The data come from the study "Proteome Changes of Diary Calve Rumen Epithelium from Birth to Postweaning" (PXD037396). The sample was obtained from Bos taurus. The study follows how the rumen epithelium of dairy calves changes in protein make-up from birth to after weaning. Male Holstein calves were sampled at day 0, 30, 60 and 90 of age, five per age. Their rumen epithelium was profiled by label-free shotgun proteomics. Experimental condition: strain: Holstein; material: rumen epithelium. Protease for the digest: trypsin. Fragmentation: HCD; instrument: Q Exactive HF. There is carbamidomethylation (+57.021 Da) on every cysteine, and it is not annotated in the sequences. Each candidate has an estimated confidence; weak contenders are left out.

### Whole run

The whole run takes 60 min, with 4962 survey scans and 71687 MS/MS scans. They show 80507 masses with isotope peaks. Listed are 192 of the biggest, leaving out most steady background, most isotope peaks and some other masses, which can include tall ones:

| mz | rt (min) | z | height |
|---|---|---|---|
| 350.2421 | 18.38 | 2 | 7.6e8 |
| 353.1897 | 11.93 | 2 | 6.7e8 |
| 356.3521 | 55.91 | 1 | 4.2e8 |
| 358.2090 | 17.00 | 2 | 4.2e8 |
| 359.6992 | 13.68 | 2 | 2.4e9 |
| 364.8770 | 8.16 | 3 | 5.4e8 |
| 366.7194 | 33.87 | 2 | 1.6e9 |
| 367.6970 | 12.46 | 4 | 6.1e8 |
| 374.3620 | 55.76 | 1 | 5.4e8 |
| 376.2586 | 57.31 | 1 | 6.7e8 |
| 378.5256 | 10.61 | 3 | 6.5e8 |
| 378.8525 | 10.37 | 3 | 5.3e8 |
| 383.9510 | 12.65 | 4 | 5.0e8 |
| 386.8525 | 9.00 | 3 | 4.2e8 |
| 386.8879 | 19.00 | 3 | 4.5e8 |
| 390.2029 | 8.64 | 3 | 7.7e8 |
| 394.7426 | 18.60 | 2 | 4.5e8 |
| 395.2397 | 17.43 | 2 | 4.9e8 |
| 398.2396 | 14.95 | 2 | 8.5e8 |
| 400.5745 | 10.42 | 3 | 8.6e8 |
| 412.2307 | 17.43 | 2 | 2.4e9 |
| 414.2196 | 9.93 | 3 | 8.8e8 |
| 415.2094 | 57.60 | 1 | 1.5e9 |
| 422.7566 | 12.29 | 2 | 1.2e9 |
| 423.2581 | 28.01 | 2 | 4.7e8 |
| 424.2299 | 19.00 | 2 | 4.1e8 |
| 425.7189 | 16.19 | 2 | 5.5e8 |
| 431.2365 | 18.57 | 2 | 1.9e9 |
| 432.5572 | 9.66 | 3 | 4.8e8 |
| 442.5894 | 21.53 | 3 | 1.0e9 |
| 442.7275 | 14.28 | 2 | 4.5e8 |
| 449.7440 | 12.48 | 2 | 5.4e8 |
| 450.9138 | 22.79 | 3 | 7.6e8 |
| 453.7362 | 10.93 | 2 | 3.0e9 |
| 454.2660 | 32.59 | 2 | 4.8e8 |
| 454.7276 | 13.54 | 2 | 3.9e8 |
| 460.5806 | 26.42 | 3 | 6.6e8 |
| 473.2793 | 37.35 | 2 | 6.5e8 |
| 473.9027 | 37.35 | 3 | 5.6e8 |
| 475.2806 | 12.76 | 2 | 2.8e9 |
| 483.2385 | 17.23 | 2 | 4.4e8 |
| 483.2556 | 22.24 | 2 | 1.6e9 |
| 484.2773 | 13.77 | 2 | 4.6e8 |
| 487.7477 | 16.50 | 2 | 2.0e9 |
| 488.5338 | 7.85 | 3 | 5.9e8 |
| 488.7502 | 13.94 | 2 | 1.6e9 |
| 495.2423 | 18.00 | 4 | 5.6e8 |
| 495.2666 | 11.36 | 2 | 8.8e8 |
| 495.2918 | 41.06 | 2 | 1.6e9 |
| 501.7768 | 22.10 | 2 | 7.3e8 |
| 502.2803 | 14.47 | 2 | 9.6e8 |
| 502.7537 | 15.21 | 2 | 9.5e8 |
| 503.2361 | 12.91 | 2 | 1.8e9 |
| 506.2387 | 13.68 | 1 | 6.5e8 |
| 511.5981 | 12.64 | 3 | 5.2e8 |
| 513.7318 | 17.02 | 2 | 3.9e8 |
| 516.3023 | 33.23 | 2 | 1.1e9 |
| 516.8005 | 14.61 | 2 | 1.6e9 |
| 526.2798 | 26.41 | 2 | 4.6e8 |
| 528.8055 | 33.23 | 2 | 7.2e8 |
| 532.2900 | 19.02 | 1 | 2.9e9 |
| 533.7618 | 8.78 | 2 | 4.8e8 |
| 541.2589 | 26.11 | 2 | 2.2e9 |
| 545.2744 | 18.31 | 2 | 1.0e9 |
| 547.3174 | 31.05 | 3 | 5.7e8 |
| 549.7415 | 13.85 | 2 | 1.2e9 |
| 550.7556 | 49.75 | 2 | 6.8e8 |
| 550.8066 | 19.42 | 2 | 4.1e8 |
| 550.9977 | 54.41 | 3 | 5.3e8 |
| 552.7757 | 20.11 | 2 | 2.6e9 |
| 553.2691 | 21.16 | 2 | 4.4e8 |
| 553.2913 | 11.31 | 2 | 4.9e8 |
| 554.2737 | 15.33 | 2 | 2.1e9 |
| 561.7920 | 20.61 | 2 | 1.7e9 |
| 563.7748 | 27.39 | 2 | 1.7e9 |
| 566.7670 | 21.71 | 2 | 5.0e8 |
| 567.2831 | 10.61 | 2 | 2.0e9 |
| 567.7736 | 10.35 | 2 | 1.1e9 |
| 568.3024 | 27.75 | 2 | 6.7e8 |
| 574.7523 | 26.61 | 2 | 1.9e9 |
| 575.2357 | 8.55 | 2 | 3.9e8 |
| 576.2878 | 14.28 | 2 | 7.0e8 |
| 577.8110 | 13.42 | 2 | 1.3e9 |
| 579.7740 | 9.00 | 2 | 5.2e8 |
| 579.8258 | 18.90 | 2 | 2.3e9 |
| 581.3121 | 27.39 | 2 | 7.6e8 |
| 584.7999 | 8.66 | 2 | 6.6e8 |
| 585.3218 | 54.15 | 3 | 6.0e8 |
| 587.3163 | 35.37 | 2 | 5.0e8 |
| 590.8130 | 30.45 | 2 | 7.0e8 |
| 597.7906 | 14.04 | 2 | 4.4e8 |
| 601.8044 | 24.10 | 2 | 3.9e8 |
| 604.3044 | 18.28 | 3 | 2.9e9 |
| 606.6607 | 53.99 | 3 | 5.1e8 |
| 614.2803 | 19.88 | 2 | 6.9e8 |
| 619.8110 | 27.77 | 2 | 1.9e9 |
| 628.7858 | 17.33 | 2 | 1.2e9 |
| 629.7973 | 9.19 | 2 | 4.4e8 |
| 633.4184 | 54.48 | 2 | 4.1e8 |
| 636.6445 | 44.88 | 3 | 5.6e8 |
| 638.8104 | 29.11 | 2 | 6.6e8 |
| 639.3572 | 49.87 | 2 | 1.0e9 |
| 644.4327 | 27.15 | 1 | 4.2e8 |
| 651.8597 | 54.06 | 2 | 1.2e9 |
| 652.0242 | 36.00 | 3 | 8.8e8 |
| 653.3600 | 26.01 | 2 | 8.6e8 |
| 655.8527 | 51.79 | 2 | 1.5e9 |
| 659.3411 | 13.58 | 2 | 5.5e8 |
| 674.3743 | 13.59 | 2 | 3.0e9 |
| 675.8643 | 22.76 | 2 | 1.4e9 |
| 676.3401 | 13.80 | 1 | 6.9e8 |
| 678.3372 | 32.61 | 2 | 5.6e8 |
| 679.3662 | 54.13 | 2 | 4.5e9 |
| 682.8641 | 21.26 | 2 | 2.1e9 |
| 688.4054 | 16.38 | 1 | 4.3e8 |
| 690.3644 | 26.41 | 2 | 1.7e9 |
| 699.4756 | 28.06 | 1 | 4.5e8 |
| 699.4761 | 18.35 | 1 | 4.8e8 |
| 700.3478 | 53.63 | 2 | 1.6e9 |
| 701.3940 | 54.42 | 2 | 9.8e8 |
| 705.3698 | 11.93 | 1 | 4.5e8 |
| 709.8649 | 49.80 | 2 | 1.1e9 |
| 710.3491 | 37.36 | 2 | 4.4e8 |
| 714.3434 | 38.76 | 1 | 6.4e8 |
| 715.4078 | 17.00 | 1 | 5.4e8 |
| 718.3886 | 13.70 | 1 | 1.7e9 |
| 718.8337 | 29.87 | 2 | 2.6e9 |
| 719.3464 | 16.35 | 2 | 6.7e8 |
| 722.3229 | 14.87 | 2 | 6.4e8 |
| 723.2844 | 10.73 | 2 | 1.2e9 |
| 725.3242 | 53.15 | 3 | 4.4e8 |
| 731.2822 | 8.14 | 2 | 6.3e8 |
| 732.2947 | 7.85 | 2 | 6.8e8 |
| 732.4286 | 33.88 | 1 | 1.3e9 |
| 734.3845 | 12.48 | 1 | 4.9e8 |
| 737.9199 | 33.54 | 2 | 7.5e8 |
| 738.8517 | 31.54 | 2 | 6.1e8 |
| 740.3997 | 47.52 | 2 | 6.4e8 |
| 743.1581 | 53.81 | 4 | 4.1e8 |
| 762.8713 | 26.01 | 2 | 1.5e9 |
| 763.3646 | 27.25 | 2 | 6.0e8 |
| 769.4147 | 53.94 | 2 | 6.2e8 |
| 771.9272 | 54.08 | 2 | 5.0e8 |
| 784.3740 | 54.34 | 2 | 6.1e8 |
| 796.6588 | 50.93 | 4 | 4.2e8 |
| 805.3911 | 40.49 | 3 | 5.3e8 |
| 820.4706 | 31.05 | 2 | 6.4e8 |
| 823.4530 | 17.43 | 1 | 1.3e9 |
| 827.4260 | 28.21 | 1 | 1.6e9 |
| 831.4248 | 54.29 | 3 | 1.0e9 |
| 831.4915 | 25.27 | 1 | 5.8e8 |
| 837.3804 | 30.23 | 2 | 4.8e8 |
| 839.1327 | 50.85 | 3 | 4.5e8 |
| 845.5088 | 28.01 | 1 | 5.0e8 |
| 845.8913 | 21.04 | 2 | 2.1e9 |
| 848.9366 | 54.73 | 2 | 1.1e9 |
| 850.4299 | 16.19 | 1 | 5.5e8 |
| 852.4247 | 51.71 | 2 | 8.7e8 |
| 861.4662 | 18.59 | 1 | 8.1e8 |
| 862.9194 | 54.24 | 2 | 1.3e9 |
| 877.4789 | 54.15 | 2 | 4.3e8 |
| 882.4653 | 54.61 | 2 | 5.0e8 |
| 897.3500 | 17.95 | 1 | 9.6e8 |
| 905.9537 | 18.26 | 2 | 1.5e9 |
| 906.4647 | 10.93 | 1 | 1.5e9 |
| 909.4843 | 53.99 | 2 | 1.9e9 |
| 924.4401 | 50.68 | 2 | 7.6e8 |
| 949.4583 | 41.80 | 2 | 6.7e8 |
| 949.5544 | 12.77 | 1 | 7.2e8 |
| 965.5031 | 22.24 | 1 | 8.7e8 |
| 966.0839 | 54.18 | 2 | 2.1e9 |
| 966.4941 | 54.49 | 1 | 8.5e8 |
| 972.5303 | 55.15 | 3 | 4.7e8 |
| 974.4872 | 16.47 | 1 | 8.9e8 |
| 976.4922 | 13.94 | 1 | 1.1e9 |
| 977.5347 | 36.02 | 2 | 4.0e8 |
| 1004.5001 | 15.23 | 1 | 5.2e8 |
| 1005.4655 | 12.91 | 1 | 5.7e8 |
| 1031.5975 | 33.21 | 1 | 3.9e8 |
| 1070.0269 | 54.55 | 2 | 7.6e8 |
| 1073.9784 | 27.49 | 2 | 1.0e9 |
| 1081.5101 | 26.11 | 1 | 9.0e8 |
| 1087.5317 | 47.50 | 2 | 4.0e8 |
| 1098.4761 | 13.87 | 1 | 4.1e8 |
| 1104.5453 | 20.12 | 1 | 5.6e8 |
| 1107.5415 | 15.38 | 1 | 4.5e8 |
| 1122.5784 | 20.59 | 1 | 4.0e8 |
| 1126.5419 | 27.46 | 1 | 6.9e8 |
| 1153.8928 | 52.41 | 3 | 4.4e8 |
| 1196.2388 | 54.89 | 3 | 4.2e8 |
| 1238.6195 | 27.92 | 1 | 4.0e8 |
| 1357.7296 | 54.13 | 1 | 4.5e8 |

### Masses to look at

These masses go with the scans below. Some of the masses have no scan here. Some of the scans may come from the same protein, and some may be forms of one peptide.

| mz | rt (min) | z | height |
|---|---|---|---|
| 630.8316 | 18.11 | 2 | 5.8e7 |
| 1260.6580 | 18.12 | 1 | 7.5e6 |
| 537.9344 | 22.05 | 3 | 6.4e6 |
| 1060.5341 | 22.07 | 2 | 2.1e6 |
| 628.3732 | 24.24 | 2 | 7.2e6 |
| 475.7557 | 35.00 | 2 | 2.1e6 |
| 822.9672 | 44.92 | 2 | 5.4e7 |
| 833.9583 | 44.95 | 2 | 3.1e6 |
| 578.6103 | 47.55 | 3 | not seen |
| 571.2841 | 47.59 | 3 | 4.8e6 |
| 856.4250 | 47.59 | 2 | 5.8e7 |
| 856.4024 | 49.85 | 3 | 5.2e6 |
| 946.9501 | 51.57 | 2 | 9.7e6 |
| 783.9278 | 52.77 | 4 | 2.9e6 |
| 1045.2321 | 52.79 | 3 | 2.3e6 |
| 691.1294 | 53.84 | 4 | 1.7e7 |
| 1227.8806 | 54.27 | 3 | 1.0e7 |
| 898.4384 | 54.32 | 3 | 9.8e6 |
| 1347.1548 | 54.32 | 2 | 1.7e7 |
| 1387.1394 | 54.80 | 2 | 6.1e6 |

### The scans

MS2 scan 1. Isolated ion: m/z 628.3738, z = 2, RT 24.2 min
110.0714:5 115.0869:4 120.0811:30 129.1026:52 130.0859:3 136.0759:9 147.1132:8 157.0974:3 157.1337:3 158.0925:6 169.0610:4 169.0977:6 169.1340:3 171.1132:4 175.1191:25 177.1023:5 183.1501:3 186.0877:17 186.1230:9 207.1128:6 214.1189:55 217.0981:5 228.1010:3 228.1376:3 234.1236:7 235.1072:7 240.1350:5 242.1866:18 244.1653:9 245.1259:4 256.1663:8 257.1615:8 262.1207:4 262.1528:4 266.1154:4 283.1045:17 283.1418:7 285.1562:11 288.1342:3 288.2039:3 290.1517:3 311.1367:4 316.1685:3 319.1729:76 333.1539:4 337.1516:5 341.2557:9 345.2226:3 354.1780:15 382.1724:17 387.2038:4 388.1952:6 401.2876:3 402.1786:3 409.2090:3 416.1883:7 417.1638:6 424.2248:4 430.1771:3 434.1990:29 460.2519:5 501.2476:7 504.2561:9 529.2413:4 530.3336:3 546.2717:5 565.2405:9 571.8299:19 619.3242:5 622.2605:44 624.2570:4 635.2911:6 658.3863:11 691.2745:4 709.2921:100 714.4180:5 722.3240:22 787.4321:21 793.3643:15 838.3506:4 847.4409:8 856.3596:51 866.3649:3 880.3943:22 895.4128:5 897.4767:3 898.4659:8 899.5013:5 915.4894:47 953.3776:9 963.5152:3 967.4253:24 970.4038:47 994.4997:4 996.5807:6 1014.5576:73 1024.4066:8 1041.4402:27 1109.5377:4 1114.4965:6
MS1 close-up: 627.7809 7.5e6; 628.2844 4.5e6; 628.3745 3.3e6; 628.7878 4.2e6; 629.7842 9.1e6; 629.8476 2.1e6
Ranking:
1) LKVQEQELLR (prob. 0.99)
Source protein: Desmoplakin (DSP, E1BKT9)
Peaks accounted for:
158.0925  y1-NH3+
175.1191  y1+
242.1866  b2+
288.2039  y2+
341.2557  b3+
401.2876  y3+
530.3336  y4+
571.8299  y9++
658.3863  y5+
787.4321  y6+
897.4767  y7-H2O+
898.4659  y7-NH3+
915.4894  y7+
1014.5576  y8+
Another precursor seems to contribute: AAFSSASMSGGAGR/2 at m/z 628.79, with b3+ 290.1517, y6+ 504.2561, y7+ 635.2911, y8+ 722.3240, y9+ 793.3643, y10+ 880.3943, y11+ 967.4253, y12+ 1114.4965

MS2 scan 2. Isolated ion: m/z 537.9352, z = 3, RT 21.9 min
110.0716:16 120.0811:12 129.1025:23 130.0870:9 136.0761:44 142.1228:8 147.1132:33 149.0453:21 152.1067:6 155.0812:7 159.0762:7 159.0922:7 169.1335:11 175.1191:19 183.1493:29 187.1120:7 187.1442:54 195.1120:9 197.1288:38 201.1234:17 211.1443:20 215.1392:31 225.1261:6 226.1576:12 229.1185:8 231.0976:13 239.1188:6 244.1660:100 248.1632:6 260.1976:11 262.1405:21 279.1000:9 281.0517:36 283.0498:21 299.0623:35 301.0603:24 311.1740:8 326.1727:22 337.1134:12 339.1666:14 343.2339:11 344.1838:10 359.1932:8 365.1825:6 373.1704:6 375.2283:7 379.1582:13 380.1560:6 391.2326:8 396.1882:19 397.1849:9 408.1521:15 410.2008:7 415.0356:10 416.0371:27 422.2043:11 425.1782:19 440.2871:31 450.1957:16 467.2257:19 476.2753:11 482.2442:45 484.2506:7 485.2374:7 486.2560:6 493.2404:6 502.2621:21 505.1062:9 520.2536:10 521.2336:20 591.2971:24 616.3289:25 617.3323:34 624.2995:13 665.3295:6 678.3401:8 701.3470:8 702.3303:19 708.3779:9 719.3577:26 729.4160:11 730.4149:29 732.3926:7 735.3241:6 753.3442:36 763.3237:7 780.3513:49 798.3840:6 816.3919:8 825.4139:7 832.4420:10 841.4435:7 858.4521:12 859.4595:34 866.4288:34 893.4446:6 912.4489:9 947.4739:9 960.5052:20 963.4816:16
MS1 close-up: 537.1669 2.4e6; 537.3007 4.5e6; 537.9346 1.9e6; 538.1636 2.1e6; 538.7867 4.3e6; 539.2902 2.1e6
Ranking:
1) KTGSQYDIQDTIDK (prob. 0.99)
Source protein: Desmoplakin (DSP, E1BKT9)
Peaks accounted for:
129.1025  y1-H2O+
130.0870  y1-NH3+
136.0761  immonium Y
147.1132  y1+
262.1405  y2+
375.2283  y3+
476.2753  y4+
484.2506  b5-H2O+
485.2374  b5-NH3+
502.2621  b5+
591.2971  y5+
665.3295  b6+
701.3470  y6-H2O+
702.3303  y6-NH3+
719.3577  y6+
763.3237  b7-NH3+
780.3513  b7+
832.4420  y7+
893.4446  b8+
947.4739  y8+
Another precursor seems to contribute: LPLEGSTMTK/2 at m/z 538.79, with b2+ 211.1443, y2+ 248.1632, y6+ 624.2995, y7+ 753.3442, y8+ 866.4288, y9+ 963.4816

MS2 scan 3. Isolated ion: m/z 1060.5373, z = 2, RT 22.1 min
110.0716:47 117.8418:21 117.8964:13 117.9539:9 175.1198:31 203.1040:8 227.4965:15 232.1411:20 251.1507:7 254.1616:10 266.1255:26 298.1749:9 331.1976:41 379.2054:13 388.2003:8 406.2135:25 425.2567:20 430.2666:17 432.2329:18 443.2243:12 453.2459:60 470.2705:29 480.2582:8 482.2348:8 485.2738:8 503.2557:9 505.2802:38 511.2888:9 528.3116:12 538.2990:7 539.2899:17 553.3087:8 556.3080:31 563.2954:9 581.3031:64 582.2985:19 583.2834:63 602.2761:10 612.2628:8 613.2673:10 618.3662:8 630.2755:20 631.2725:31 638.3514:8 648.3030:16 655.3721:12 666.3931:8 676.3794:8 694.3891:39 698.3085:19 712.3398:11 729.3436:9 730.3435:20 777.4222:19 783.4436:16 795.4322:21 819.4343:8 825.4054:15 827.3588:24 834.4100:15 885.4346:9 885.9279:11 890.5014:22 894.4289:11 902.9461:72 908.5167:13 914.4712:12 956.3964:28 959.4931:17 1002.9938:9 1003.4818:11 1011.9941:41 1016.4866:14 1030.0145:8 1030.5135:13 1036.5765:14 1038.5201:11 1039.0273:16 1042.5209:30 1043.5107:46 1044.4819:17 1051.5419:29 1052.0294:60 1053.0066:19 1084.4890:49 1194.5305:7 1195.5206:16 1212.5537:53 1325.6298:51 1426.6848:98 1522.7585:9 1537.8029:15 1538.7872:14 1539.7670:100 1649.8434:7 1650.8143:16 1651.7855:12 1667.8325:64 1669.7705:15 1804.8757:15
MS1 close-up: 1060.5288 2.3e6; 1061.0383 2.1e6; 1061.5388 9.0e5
Ranking:
1) TTIHQLTLQKEEDTSGYR (prob. 0.99)
Source protein: Desmoplakin (DSP, E1BKT9)
Peaks accounted for:
110.0716  immonium H
175.1198  y1+
203.1040  b2+
251.1507  internal-IH
266.1255  internal-HQ
298.1749  b3-H2O+
453.2459  b4+
480.2582  internal-TIHQ
482.2348  y4+
553.3087  a5+
563.2954  b5-H2O+
581.3031  b5+
583.2834  y5+
638.3514  b11-H2O++
666.3931  a6+
676.3794  b6-H2O+
694.3891  b6+
698.3085  y6+
777.4222  b7-H2O+
795.4322  b7+
825.4054  y14-H2O++
827.3588  y7+
834.4100  y14++
890.5014  b8-H2O+
894.4289  y15-NH3++
902.9461  y15++
908.5167  b8+
956.3964  y8+
959.4931  y16++
1036.5765  b9+
1051.5419  parent-H2O++
1052.0294  parent-NH3++
1084.4890  y9+
1194.5305  y10-H2O+
1195.5206  y10-NH3+
1212.5537  y10+
1325.6298  y11+
1426.6848  y12+
1522.7585  y13-NH3+
1537.8029  b13+
1539.7670  y13+
1649.8434  y14-H2O+
1650.8143  y14-NH3+
1667.8325  y14+
1804.8757  y15+

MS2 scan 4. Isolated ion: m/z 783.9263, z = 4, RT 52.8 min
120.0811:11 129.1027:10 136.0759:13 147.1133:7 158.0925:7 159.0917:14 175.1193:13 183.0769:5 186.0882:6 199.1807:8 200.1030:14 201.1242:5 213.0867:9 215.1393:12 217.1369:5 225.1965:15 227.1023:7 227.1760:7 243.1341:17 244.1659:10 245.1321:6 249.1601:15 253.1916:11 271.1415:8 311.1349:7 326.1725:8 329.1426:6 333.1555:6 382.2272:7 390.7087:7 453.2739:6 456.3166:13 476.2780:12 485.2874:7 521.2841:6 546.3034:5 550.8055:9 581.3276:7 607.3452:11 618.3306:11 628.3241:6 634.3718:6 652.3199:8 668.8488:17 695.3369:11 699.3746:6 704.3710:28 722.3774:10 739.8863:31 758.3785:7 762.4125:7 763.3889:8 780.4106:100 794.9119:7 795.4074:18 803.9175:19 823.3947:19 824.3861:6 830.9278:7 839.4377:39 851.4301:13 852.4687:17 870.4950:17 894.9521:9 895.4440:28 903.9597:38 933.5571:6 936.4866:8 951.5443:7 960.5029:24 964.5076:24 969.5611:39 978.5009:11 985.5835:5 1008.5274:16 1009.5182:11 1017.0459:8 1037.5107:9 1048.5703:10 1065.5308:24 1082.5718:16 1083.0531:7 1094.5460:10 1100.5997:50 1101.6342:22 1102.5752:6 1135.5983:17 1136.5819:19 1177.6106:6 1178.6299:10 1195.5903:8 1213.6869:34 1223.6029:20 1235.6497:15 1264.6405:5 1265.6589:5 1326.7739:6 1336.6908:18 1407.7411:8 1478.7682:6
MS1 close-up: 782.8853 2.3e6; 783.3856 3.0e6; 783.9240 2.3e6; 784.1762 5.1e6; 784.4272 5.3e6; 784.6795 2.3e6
Ranking:
1) KLITPESTVMLLEAQAATGGIIDPHRNEK (prob. 0.99)
Source protein: Desmoplakin (DSP, E1BKT9)
Peaks accounted for:
129.1027  y1-H2O+
147.1133  y1+
199.1807  internal-LI-CO
200.1030  internal-AQ
201.1242  internal-TV
213.0867  internal-DP
215.1393  internal-IT
217.1369  internal-ML-CO
227.1023  internal-PE
227.1760  internal-LI
243.1341  internal-LE
245.1321  internal-ML
271.1415  internal-AQA
326.1725  internal-IDP
390.7087  y6++
456.3166  b4+
476.2780  b9-H2O++
485.2874  b9++
546.3034  y4+
550.8055  b10++
607.3452  b11++
618.3306  y11++
668.8488  y12++
704.3710  y13++
739.8863  y14++
762.4125  y6-H2O+
763.3889  y6-NH3+
780.4106  y6+
794.9119  y15-H2O++
795.4074  y15-NH3++
803.9175  y15++
830.9278  y16-NH3++
839.4377  y16++
852.4687  b8-H2O+
870.4950  b8+
894.9521  y17-H2O++
895.4440  y7+
903.9597  y17++
951.5443  b9-H2O+
960.5029  y18++
964.5076  y27+++
969.5611  b9+
1008.5274  y8+
1017.0459  y19++
1082.5718  y20++
1100.5997  b10+
1178.6299  y10+
1213.6869  b11+
1235.6497  y11+
1326.7739  b12+
1336.6908  y12+
1407.7411  y13+
1478.7682  y14+
Another precursor seems to contribute: ETISASSEQLAQFR/2 at m/z 783.89, with y1+ 175.1193, y4+ 521.2841, y5+ 634.3718, y8+ 978.5009, y9+ 1065.5308, y11+ 1223.6029

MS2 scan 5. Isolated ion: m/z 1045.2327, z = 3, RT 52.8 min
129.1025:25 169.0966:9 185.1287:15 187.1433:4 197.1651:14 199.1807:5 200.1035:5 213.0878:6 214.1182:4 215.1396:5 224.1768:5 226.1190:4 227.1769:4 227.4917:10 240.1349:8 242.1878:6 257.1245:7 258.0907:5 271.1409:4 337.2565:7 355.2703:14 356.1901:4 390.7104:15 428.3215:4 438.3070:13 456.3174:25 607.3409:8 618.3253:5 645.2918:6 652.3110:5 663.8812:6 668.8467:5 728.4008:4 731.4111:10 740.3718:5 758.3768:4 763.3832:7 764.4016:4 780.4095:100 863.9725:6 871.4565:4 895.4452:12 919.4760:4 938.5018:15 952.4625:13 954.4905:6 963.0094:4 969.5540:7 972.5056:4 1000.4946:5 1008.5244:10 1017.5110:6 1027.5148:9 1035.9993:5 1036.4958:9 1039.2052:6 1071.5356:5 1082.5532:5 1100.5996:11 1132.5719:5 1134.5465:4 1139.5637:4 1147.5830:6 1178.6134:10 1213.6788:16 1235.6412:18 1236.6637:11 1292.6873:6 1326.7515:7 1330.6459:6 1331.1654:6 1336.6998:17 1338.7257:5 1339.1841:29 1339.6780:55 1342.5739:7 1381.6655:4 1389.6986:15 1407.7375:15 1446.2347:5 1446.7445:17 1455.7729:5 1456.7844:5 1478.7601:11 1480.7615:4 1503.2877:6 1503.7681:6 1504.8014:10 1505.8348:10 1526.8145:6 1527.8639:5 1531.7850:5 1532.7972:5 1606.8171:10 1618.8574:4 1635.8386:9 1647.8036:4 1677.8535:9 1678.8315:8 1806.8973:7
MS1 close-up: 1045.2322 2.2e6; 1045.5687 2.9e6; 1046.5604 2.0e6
Ranking:
1) KLITPESTVMLLEAQAATGGIIDPHRNEK at M+1 (prob. 0.99)
Source protein: Desmoplakin (DSP, E1BKT9)
Peaks accounted for:
129.1025  y1-H2O+
187.1433  internal-IT-CO
200.1035  internal-AQ
213.0878  internal-DP
215.1396  internal-IT
224.1768  b2-H2O+
242.1878  b2+
271.1409  internal-AQA
337.2565  b3-H2O+
355.2703  b3+
390.7104  y6++
428.3215  a4+
438.3070  b4-H2O+
456.3174  b4+
607.3409  b11++
618.3253  y11++
645.2918  internal-PESTVM
663.8812  b12++
668.8467  y12++
728.4008  b13++
763.3832  y6-NH3+
780.4095  y6+
895.4452  y7+
969.5540  b9+
1008.5244  y8+
1039.2052  parent-NH3+++
1082.5532  y20++
1100.5996  b10+
1178.6134  y10+
1213.6788  b11+
1235.6412  y11+
1326.7515  b12+
1330.6459  y25-NH3++
1336.6998  y12+
1339.1841  y25++
1339.6780  y25++ M+1
1389.6986  y26++
1407.7375  y13+
1446.2347  y27++
1446.7445  y27++ M+1
1478.7601  y14+
1526.8145  b14+
1606.8171  y15+
1677.8535  y16+
1806.8973  y17+

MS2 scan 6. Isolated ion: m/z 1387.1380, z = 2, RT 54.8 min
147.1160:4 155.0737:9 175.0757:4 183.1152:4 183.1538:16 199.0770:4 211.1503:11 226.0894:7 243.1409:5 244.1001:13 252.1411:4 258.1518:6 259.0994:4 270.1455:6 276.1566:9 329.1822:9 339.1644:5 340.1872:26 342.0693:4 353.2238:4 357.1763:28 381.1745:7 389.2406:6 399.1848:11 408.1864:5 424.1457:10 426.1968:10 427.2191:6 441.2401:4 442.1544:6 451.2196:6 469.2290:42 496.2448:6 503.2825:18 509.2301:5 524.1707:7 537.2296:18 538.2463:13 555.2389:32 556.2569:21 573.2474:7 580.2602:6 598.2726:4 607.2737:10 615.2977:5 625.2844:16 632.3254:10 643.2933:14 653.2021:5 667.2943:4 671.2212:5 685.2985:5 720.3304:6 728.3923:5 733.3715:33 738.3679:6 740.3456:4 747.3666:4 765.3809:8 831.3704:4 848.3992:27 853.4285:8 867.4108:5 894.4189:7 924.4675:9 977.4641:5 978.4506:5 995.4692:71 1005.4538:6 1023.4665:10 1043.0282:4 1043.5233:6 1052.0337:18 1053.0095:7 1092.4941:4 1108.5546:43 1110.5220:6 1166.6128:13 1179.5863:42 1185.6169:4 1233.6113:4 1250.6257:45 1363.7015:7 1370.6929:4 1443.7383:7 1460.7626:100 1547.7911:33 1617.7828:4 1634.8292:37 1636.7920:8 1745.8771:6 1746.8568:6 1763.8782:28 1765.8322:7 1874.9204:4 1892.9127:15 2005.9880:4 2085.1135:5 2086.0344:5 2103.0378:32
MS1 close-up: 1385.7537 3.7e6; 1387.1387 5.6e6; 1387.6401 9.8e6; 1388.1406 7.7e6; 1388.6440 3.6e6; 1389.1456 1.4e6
Ranking:
1) SSS[+79.9663]LSEPLEESSPIAAIFDTENLEK (prob. 0.55)
2) SS[+79.9663]SLSEPLEESSPIAAIFDTENLEK (prob. 0.20)
3) S[+79.9663]SSLSEPLEESSPIAAIFDTENLEK (prob. 0.15)
4) SSSLS[+79.9663]EPLEESSPIAAIFDTENLEK (prob. 0.05)
Source protein: Desmoplakin (DSP, E1BKT9)
Peaks accounted for (best match):
276.1566  y2+
340.1872  internal-EPL
342.0693  b3+
357.1763  b4-H3PO4+
389.2406  y3+
427.2191  internal-LSEP
469.2290  internal-EPLE
503.2825  y4+
524.1707  b5-H2O+
556.2569  internal-PLEES
573.2474  b6-H3PO4+
615.2977  y5-NH3+
632.3254  y5+
643.2933  internal-PLEESS
671.2212  b6+
733.3715  y6+
831.3704  y7-NH3+
848.3992  y7+
977.4641  y8-H2O+
978.4506  y8-NH3+
995.4692  y8+
1043.0282  y19-H2O++
1043.5233  y19-NH3++
1052.0337  y19++
1108.5546  y9+
1179.5863  y10+
1233.6113  y11-NH3+
1250.6257  y11+
1363.7015  y12+
1443.7383  y13-NH3+
1460.7626  y13+
1547.7911  y14+
1617.7828  y15-NH3+
1634.8292  y15+
1745.8771  y16-H2O+
1746.8568  y16-NH3+
1763.8782  y16+
1874.9204  y17-H2O+
1892.9127  y17+
2005.9880  y18+
2086.0344  y19-NH3+
2103.0378  y19+

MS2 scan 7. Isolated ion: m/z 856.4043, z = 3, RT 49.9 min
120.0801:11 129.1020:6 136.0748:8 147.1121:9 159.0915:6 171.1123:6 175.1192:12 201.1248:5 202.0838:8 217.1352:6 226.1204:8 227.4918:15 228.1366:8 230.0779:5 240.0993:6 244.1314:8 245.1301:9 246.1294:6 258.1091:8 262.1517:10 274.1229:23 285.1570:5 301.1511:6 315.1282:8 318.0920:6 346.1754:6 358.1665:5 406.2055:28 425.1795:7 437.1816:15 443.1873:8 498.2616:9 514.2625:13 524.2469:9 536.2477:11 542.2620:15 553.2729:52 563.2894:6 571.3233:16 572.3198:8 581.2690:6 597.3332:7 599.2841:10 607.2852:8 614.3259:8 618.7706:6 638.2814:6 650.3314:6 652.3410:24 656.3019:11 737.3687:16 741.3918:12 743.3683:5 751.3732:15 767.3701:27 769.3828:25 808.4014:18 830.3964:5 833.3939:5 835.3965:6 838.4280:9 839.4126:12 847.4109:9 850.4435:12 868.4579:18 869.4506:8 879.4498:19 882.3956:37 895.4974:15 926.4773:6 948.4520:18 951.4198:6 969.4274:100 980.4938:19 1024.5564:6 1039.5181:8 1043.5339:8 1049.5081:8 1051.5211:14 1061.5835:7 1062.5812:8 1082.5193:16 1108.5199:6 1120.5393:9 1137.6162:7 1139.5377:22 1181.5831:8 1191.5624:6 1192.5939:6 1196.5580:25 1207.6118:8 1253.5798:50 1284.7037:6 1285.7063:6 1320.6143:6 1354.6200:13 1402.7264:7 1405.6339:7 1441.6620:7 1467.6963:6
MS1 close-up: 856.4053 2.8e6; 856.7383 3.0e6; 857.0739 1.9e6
Ranking:
1) N[+0.9840]GVGGGVGGIVGGGSSTGGGLSDDVFGSSR (prob. 0.98)
Source protein: Desmoplakin (DSP, E1BKT9)
Peaks accounted for:
120.0801  immonium F
171.1123  internal-GI
175.1192  y1+
201.1248  internal-LS
202.0838  internal-GGS
228.1366  internal-GGI
244.1314  a3+
262.1517  y2+
285.1570  internal-GGGL
318.0920  internal-SDD
406.2055  y4+
425.1795  b6-H2O+
443.1873  b6+
514.2625  a7+
524.2469  b7-H2O+
536.2477  y5-NH3+
542.2620  b7+
553.2729  y5+
581.2690  b8-H2O+
599.2841  b8+
618.7706  y13-NH3++
638.2814  b9-H2O+
652.3410  y6+
656.3019  b9+
741.3918  a10+
751.3732  b10-H2O+
767.3701  y7+
769.3828  b10+
850.4435  b11-H2O+
868.4579  b11+
882.3956  y8+
951.4198  y9-H2O+
969.4274  y9+
1039.5181  b14+
1082.5193  y10+
1139.5377  y11+
1196.5580  y12+
1253.5798  y13+
1354.6200  y14+
1441.6620  y15+
1467.6963  b20-H2O+

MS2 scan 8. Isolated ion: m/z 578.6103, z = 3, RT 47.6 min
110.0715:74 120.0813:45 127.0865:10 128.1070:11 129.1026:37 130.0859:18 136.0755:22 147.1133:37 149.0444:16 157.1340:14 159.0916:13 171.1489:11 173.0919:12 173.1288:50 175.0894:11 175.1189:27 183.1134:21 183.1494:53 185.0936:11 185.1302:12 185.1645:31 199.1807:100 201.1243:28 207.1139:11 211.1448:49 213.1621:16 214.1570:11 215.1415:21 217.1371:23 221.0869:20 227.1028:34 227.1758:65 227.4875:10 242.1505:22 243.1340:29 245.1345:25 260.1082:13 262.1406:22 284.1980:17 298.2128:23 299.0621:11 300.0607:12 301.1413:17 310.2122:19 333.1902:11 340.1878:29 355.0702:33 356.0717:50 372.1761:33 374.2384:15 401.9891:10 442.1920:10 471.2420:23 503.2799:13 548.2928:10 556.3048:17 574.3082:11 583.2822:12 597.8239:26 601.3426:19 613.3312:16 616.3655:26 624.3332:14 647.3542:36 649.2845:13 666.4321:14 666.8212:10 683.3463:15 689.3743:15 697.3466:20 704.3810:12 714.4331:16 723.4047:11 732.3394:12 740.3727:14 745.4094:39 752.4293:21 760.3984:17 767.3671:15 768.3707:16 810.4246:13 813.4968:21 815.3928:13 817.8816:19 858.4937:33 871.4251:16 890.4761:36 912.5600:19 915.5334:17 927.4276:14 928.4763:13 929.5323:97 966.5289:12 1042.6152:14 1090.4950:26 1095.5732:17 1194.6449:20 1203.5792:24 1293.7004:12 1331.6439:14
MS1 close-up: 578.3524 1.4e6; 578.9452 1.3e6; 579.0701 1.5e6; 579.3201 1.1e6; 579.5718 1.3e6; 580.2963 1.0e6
Ranking:
1) VTAMQLYECQLIDK, carrying a sodium ion in place of a proton (+21.982 Da) at an undetermined site (prob. 0.40)
2) anything else (prob. 0.60)
Source protein: Desmoplakin (DSP, E1BKT9), if the peptide is right
Peaks accounted for:
129.1026  y1-H2O+
130.0859  y1-NH3+
136.0755  immonium Y
147.1133  y1+
173.1288  a2+
183.1134  b2-H2O+
201.1243  b2+
262.1406  y2+
616.3655  y5+
767.3671  y12++
817.8816  y13++
927.4276  y7+
1090.4950  y8+
1203.5792  y9+
1331.6439  y10+

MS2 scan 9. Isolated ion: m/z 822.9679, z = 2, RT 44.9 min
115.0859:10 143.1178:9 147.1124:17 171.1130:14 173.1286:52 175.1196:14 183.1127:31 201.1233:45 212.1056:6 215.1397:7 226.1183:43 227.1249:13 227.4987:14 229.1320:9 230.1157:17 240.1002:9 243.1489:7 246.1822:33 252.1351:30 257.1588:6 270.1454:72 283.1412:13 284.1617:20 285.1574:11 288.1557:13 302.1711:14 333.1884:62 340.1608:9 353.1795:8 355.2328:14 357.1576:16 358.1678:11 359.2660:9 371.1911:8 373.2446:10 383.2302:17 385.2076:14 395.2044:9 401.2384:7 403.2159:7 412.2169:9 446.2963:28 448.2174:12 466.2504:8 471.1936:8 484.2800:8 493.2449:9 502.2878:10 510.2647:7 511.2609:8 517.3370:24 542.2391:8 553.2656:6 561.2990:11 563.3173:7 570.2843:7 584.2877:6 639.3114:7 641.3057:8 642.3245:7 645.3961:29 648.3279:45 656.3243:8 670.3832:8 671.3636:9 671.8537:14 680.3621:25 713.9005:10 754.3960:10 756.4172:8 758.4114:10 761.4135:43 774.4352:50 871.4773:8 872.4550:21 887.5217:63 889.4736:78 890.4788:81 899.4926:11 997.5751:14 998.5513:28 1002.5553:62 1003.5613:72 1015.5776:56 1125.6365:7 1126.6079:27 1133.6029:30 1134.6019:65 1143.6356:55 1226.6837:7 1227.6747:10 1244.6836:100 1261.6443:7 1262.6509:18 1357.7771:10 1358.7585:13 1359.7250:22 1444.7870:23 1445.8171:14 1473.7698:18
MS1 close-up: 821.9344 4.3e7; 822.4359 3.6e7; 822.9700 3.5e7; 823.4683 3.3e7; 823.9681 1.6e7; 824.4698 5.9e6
Ranking:
1) VTSLTQQLEQASIVK (prob. 0.99)
Source protein: Desmoplakin (DSP, E1BKT9)
Peaks accounted for:
147.1124  y1+
173.1286  a2+
183.1127  b2-H2O+
201.1233  b2+
215.1397  internal-LT
230.1157  internal-TQ
246.1822  y2+
270.1454  b3-H2O+
284.1617  internal-TSL-H2O
288.1557  b3+
302.1711  internal-TSL
353.1795  internal-QLE-H2O
359.2660  y3+
371.1911  internal-QLE
373.2446  a4+
383.2302  b4-H2O+
401.2384  b4+
403.2159  internal-TSLT
446.2963  y4+
484.2800  b5-H2O+
502.2878  b5+
517.3370  y5+
563.3173  y10-H2O++
645.3961  y6+
670.3832  y12-H2O++
713.9005  y13-H2O++
756.4172  y7-H2O+
758.4114  b7+
774.4352  y7+
871.4773  b8+
887.5217  y8+
997.5751  y9-H2O+
998.5513  y9-NH3+
1015.5776  y9+
1125.6365  y10-H2O+
1126.6079  y10-NH3+
1143.6356  y10+
1226.6837  y11-H2O+
1227.6747  y11-NH3+
1244.6836  y11+
1357.7771  y12+
1444.7870  y13+

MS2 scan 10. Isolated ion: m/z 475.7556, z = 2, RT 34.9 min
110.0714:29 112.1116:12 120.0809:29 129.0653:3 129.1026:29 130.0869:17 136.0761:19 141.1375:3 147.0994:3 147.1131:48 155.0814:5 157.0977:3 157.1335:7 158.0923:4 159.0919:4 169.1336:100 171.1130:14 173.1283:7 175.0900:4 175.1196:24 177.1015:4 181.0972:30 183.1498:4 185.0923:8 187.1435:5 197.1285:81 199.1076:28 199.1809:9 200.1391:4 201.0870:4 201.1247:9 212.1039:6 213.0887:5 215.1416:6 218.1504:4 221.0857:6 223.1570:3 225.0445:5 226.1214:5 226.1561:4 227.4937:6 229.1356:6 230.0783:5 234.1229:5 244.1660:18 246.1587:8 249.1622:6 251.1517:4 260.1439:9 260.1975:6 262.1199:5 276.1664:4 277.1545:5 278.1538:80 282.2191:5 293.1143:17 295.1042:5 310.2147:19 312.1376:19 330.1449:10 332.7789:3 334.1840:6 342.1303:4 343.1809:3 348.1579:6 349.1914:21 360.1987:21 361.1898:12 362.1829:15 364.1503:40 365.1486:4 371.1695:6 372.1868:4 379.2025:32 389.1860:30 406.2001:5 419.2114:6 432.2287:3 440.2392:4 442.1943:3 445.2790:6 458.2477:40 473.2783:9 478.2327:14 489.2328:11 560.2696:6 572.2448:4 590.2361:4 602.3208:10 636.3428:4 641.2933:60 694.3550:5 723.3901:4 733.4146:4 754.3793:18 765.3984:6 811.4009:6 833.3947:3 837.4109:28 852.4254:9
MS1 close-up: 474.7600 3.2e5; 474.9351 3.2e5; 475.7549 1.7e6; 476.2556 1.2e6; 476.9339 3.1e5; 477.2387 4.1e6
Ranking:
1) [+26.0157]-LGIYEAMK (prob. 0.85)
2) anything else (prob. 0.15)
Source protein: Desmoplakin (DSP, E1BKT9)
Peaks accounted for:
112.1116  a1+
129.1026  y1-H2O+
130.0869  y1-NH3+
136.0761  immonium Y
147.1131  y1+
169.1336  a2+
197.1285  b2+
260.1439  y2-H2O+
278.1538  y2+
282.2191  a3+
310.2147  b3+
349.1914  y3+
364.1503  internal-YEA
406.2001  y7++
445.2790  a4+
473.2783  b4+
478.2327  y4+
602.3208  b5+
641.2933  y5+
754.3793  y6+
811.4009  y7+

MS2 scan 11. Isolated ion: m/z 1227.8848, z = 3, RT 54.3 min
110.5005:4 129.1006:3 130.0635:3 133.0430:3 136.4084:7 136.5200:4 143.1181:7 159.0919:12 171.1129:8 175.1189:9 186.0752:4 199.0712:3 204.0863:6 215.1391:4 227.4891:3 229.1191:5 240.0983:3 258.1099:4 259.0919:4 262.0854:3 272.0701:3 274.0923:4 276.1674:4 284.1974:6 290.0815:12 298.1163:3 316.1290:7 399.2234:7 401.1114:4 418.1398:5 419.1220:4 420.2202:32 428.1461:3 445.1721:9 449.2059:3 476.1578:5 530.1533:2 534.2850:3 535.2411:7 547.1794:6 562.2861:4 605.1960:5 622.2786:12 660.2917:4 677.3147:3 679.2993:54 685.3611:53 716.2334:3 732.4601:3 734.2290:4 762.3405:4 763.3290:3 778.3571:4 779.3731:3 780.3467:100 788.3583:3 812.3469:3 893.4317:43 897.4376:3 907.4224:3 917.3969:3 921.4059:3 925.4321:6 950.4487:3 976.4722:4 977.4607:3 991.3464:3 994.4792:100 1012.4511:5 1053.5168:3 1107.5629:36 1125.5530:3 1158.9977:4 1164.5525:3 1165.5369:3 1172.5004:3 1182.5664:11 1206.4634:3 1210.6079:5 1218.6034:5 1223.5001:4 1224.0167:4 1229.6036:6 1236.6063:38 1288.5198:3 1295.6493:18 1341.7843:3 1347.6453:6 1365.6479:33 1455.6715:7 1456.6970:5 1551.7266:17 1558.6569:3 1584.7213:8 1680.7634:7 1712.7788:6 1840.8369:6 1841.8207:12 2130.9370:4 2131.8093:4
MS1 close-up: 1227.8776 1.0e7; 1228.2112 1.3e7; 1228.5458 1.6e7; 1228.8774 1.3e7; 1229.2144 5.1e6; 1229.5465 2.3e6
Ranking:
1) GLIDYDTFKELCEQECEWEEITITGSDGSTR (prob. 0.99)
Source protein: Desmoplakin (DSP, E1BKT9)
Peaks accounted for:
133.0430  immonium C(cam)
143.1181  a2+
159.0919  immonium W
171.1129  b2+
175.1189  y1+
215.1391  internal-IT
229.1191  internal-ID
240.0983  internal-EQ-H2O
258.1099  internal-EQ
259.0919  internal-EE
262.0854  internal-CE-CO
272.0701  internal-CE-H2O
276.1674  y2+
284.1974  b3+
290.0815  internal-CE
298.1163  internal-EW-H2O
316.1290  internal-EW
399.2234  b4+
401.1114  internal-ECE-H2O
418.1398  internal-CEQ
419.1220  internal-ECE
420.2202  y4+
445.1721  internal-EWE
476.1578  internal-CEW
535.2411  y5+
547.1794  internal-CEQE
562.2861  b5+
622.2786  y6+
677.3147  b6+
679.2993  y7+
762.3405  y8-H2O+
763.3290  y8-NH3+
778.3571  b7+
780.3467  y8+
893.4317  y9+
897.4376  a8+
907.4224  b8-H2O+
921.4059  b15++
925.4321  b8+
976.4722  y10-H2O+
977.4607  y10-NH3+
994.4792  y10+
1053.5168  b9+
1107.5629  y11+
1158.9977  b18++
1164.5525  b10-H2O+
1165.5369  b10-NH3+
1182.5664  b10+
1218.6034  y12-H2O+
1223.5001  b19++
1236.6063  y12+
1295.6493  b11+
1347.6453  y13-H2O+
1365.6479  y13+
1455.6715  b12+
1551.7266  y14+
1584.7213  b13+
1680.7634  y15+
1712.7788  b14+
1841.8207  b15+

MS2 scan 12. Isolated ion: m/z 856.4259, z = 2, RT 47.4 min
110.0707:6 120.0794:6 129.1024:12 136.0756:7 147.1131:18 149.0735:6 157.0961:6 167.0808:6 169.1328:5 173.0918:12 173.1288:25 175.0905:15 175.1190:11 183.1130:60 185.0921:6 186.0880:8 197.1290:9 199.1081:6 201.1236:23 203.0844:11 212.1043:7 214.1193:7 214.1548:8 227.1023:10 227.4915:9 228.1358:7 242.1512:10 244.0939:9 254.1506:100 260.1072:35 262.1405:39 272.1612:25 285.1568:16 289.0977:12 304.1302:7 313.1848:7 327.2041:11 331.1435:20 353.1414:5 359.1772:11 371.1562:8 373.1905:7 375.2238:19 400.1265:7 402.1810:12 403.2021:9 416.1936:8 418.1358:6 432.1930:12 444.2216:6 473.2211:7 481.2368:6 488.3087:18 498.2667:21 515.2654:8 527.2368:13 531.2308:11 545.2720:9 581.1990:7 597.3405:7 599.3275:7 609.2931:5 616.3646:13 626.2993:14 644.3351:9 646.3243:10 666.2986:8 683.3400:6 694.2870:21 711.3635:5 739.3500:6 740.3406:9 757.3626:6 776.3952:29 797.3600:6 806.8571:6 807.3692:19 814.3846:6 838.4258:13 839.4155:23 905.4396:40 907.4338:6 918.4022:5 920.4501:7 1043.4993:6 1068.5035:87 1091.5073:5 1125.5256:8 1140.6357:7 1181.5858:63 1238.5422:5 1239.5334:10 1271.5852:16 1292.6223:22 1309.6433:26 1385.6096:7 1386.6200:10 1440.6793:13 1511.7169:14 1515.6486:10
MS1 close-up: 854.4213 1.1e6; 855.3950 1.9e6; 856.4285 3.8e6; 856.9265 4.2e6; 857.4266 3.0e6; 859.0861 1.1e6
Ranking:
1) VTAMQLYECQLIDK (prob. 0.99)
Source protein: Desmoplakin (DSP, E1BKT9)
Peaks accounted for:
129.1024  y1-H2O+
136.0756  immonium Y
147.1131  y1+
173.0918  internal-TA
173.1288  a2+
175.0905  internal-AM-CO
183.1130  b2-H2O+
201.1236  b2+
203.0844  internal-AM
214.1548  internal-QL-CO
242.1512  internal-QL
254.1506  b3-H2O+
260.1072  internal-MQ
262.1405  y2+
272.1612  b3+
289.0977  internal-CQ
304.1302  internal-TAM
331.1435  internal-AMQ
373.1905  internal-MQL
375.2238  y3+
400.1265  internal-ECQ-H2O
402.1810  internal-CQL
403.2021  b4+
418.1358  internal-ECQ
432.1930  internal-TAMQ
444.2216  y7-H2O++
488.3087  y4+
515.2654  internal-CQLI
581.1990  internal-YECQ
616.3646  y5+
644.3351  b6+
646.3243  y10-H2O++
776.3952  y6+
905.4396  y7+
1068.5035  y8+
1181.5858  y9+
1292.6223  y10-NH3+
1309.6433  y10+
1440.6793  y11+
1511.7169  y12+

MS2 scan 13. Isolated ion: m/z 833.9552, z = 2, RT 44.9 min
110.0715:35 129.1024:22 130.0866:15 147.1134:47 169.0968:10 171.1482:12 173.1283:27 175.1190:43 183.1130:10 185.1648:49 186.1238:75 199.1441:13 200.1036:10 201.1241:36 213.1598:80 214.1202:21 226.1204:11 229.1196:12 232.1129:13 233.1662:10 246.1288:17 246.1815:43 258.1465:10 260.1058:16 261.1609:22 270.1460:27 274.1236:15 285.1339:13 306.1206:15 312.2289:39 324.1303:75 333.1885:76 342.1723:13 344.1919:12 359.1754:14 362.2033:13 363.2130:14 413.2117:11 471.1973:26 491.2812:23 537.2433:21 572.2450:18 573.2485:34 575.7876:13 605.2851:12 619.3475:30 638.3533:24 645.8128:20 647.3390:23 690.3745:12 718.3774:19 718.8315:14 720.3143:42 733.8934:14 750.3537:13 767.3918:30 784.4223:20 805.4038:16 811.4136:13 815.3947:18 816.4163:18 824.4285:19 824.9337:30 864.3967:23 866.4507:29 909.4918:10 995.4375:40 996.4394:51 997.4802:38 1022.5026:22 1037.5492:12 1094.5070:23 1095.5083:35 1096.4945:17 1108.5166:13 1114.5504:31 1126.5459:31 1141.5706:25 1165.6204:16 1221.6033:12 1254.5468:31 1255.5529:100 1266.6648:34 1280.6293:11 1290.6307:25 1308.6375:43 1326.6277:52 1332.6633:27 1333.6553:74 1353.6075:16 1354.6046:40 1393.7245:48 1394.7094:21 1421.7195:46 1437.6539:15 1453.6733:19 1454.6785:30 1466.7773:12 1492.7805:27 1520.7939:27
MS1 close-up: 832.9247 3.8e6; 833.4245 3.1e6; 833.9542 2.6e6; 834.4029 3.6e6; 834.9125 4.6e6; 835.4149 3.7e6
Against scan 9, this peptide measures about 21.97 Da heavier. Recurring here: scan 9's b2+, y1+ and y2+. Shifted by that mass: scan 9's y8+ to 909.4918, y9+ to 1037.5492, y10+ to 1165.6204, y11+ to 1266.6648, y13+ to 1466.7773.
Ranking:
1) VTSLTQQLEQASIVK with a sodium ion in place of a proton (+21.982 Da) (unlocalised) (prob. 0.90)
Source protein: Desmoplakin (DSP, E1BKT9)
Peaks accounted for:
129.1024  y1-H2O+
130.0866  y1-NH3+
147.1134  y1+
173.1283  a2+
183.1130  b2-H2O+
201.1241  b2+
246.1815  y2+
270.1460  b3-H2O+
690.3745  y12++
733.8934  y13++
784.4223  y14++
824.9337  parent-H2O++
909.4918  y8+
1022.5026  b9+
1037.5492  y9+
1165.6204  y10+
1221.6033  b11+
1266.6648  y11+
1290.6307  b12-H2O+
1308.6375  b12+
1393.7245  a13+
1421.7195  b13+
1466.7773  y13+
1520.7939  b14+

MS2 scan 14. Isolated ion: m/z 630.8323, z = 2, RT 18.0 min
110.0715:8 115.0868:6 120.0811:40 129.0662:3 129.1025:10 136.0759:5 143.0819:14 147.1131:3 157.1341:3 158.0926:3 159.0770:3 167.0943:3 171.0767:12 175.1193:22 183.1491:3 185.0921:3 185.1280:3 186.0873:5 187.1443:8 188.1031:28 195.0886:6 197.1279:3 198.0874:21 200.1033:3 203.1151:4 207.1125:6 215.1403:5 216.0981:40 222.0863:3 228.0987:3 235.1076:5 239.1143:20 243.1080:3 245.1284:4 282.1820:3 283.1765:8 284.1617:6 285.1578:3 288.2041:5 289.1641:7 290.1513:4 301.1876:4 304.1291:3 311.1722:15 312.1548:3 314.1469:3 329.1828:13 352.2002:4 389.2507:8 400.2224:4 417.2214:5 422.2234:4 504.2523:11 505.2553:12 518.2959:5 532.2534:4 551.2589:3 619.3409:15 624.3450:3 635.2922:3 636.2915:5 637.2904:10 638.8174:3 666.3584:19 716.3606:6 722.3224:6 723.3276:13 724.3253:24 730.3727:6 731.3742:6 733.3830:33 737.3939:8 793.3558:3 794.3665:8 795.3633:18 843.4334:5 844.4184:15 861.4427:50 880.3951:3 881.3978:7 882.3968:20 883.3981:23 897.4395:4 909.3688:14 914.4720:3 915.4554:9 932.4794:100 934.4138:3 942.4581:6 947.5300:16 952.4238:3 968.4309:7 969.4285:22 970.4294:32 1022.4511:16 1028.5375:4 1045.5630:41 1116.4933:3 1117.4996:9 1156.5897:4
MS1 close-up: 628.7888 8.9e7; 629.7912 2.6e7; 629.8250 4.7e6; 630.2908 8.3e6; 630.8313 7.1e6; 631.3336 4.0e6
Ranking:
1) NTLAQNTETLR (prob. 0.99)
Source protein: Desmoplakin (DSP, E1BKT9)
Peaks accounted for:
157.1341  internal-LA-CO
158.0926  y1-NH3+
175.1193  y1+
185.1280  internal-LA
187.1443  internal-TL-CO
188.1031  a2+
197.1279  internal-TL-H2O
198.0874  b2-H2O+
200.1033  internal-AQ
215.1403  internal-TL
216.0981  b2+
243.1080  internal-QN
288.2041  y2+
301.1876  a3+
311.1722  b3-H2O+
312.1548  b3-NH3+
314.1469  internal-AQN
329.1828  b3+
389.2507  y3+
400.2224  b4+
422.2234  y7-H2O++
518.2959  y4+
619.3409  y5+
716.3606  y6-NH3+
733.3830  y6+
843.4334  y7-H2O+
844.4184  y7-NH3+
861.4427  y7+
914.4720  y8-H2O+
915.4554  y8-NH3+
932.4794  y8+
1028.5375  y9-NH3+
1045.5630  y9+

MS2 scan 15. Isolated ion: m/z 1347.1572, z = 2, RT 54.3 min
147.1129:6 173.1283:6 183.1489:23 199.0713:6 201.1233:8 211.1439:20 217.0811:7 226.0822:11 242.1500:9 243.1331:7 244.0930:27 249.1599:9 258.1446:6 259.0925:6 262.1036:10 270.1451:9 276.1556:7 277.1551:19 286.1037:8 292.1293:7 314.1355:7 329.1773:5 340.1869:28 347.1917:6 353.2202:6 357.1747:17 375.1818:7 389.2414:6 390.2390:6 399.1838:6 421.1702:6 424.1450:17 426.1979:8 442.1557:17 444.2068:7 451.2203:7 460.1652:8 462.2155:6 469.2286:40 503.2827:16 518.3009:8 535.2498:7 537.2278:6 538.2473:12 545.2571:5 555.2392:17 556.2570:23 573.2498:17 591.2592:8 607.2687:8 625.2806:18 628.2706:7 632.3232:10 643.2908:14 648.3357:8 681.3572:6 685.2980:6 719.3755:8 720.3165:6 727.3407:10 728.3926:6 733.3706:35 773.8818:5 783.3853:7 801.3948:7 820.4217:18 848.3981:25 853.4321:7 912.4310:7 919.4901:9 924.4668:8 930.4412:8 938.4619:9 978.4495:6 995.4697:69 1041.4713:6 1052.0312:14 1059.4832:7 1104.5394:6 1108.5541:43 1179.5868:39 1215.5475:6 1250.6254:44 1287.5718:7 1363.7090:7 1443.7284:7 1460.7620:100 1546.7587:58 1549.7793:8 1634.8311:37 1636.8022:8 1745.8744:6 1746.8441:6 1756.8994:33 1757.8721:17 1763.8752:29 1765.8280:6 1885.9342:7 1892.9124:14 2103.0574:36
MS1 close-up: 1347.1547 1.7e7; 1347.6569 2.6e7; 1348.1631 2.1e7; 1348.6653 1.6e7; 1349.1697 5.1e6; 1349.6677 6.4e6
Ranking:
1) SSSLSEPLEESSPIAAIFDTENLEK (prob. 0.99)
Source protein: Desmoplakin (DSP, E1BKT9)
Peaks accounted for:
147.1129  y1+
173.1283  internal-SL-CO
183.1489  internal-PL-CO
199.0713  internal-SE-H2O
201.1233  internal-SL
211.1439  internal-PL
217.0811  internal-SE
243.1331  internal-LE
244.0930  b3-H2O+
258.1446  y2-H2O+
259.0925  internal-EE
262.1036  b3+
276.1556  y2+
314.1355  internal-SEP
340.1869  internal-EPL
347.1917  a4+
353.2202  internal-PIAA
357.1747  b4-H2O+
375.1818  b4+
389.2414  y3+
444.2068  b5-H2O+
460.1652  internal-DTEN
462.2155  b5+
469.2286  internal-EPLE
503.2827  y4+
556.2570  internal-PLEES
573.2498  b6-H2O+
591.2592  b6+
632.3232  y5+
643.2908  internal-PLEESS
733.3706  y6+
783.3853  b8-H2O+
801.3948  b8+
848.3981  y7+
912.4310  b9-H2O+
930.4412  b9+
978.4495  y8-NH3+
995.4697  y8+
1041.4713  b10-H2O+
1052.0312  y19++
1059.4832  b10+
1108.5541  y9+
1179.5868  y10+
1215.5475  b12-H2O+
1250.6254  y11+
1363.7090  y12+
1443.7284  y13-NH3+
1460.7620  y13+
1634.8311  y15+
1745.8744  y16-H2O+
1746.8441  y16-NH3+
1763.8752  y16+
1892.9124  y17+
2103.0574  y19+

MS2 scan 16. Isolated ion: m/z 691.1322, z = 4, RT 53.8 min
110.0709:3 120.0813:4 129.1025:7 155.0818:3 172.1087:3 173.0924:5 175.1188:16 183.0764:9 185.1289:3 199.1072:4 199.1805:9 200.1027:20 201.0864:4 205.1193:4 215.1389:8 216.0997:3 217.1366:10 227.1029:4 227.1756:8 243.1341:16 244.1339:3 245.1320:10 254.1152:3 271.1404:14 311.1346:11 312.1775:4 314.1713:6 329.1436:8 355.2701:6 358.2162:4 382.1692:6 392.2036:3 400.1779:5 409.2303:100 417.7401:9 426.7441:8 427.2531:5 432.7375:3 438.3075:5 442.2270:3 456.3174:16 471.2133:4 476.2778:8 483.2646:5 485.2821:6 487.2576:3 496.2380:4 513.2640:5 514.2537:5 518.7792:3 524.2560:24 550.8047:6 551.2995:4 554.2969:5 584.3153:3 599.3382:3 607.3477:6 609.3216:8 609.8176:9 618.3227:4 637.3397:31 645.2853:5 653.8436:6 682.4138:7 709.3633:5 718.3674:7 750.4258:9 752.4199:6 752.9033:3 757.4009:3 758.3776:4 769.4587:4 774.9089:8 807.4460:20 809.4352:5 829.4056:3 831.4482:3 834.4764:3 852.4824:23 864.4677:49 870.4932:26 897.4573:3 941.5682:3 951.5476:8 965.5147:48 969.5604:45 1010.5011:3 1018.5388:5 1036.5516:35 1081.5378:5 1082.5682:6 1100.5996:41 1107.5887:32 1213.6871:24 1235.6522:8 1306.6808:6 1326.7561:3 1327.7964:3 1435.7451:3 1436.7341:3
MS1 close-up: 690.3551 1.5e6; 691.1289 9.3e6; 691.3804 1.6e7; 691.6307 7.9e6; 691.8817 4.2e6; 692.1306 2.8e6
Compared with scan 4, the neutral mass is about 371.18 Da lighter. Shared peaks include scan 4's b4+, b8+, b9+, b9++, b10+, b10++, b11+ and b11++. Shifted by that mass, divided by the ion's charge: scan 4's y6+ to 409.2303 (y3+ here), y6++ to 205.1193 (y3++ here), y7+ to 524.2560 (y4+ here), y8+ to 637.3397 (y5+ here), y10+ to 807.4460 (y7+ here).
Ranking:
1) KLITPESTVMLLEAQAATGGIIDPHR (prob. 0.99)
Source protein: Desmoplakin (DSP, E1BKT9)
Peaks accounted for:
110.0709  immonium H
155.0818  internal-AT-H2O
172.1087  internal-AQ-CO
173.0924  internal-AT
175.1188  y1+
183.0764  internal-EA-H2O
199.1072  internal-TP
199.1805  internal-LI-CO
200.1027  internal-AQ
201.0864  internal-EA
205.1193  y3++
215.1389  internal-IT
216.0997  internal-TGG
217.1366  internal-ML-CO
227.1029  internal-PE
227.1756  internal-LI
243.1341  internal-LE
245.1320  internal-ML
271.1404  internal-AQA
311.1346  internal-EAQ-H2O
312.1775  y2+
314.1713  internal-LEA
329.1436  internal-EAQ
355.2701  b3+
358.2162  internal-MLL
392.2036  y3-NH3+
409.2303  y3+
426.7441  b8-H2O++
427.2531  internal-LLEA
432.7375  y8++
438.3075  b4-H2O+
442.2270  internal-LEAQ
456.3174  b4+
476.2778  b9-H2O++
483.2646  y9++
485.2821  b9++
487.2576  internal-MLLE
514.2537  internal-PESTV
518.7792  y10++
524.2560  y4+
550.8047  b10++
554.2969  y11++
607.3477  b11++
609.3216  y12-H2O++
609.8176  y12-NH3++
618.3227  y12++
637.3397  y5+
653.8436  y13++
682.4138  b6+
709.3633  y14-H2O++
718.3674  y14++
750.4258  y6+
752.4199  b7-NH3+
774.9089  y15++
807.4460  y7+
831.4482  y16++
852.4824  b8-H2O+
864.4677  y8+
870.4932  b8+
941.5682  a9+
951.5476  b9-H2O+
965.5147  y9+
969.5604  b9+
1018.5388  y10-H2O+
1036.5516  y10+
1100.5996  b10+
1107.5887  y11+
1213.6871  b11+
1235.6522  y12+
1306.6808  y13+

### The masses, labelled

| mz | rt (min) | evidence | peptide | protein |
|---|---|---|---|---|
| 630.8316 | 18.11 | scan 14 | NTLAQNTETLR | DSP |
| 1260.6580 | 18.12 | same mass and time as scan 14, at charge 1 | NTLAQNTETLR | DSP |
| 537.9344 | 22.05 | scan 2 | KTGSQYDIQDTIDK | DSP |
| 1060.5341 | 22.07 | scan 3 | TTIHQLTLQKEEDTSGYR | DSP |
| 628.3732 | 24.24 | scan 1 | LKVQEQELLR | DSP |
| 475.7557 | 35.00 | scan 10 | [+26.0157]-LGIYEAMK | DSP |
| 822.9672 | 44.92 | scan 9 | VTSLTQQLEQASIVK | DSP |
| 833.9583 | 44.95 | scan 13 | VTSLTQQLEQASIVK with a sodium ion in place of a proton (+21.982 Da); the site is not settled | DSP |
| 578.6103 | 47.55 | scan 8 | VTAMQLYECQLIDK + a sodium ion in place of a proton (+21.982 Da) (site open) (only a guess) | DSP, if the peptide is right |
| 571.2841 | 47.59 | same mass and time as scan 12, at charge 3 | VTAMQLYECQLIDK | DSP |
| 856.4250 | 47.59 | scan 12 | VTAMQLYECQLIDK | DSP |
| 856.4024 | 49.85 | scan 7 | N[+0.9840]GVGGGVGGIVGGGSSTGGGLSDDVFGSSR | DSP |
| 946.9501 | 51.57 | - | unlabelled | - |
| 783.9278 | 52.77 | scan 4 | KLITPESTVMLLEAQAATGGIIDPHRNEK | DSP |
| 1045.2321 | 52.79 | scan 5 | KLITPESTVMLLEAQAATGGIIDPHRNEK at M+1 | DSP |
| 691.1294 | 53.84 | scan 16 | KLITPESTVMLLEAQAATGGIIDPHR | DSP |
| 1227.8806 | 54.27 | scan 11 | GLIDYDTFKELCEQECEWEEITITGSDGSTR | DSP |
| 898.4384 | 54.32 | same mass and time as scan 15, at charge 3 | SSSLSEPLEESSPIAAIFDTENLEK | DSP |
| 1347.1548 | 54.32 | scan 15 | SSSLSEPLEESSPIAAIFDTENLEK | DSP |
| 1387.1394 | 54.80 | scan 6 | SSS[+79.9663]LSEPLEESSPIAAIFDTENLEK (site uncertain) | DSP |

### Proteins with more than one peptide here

- Scans 1, 2, 3, 4, 5, 6, 7, 9, 10, 11, 12, 13, 14, 15 and 16: 12 peptides of Desmoplakin (DSP, E1BKT9). These scans cover residues 1385-1402, 1424-1434, 1538-1547, 1622-1636, 1985-1998, 2048-2076, 2282-2289, 2496-2526, 2533-2546, 2575-2604 and 2624-2648 of its 2889 residues. Scan 8 may belong here too.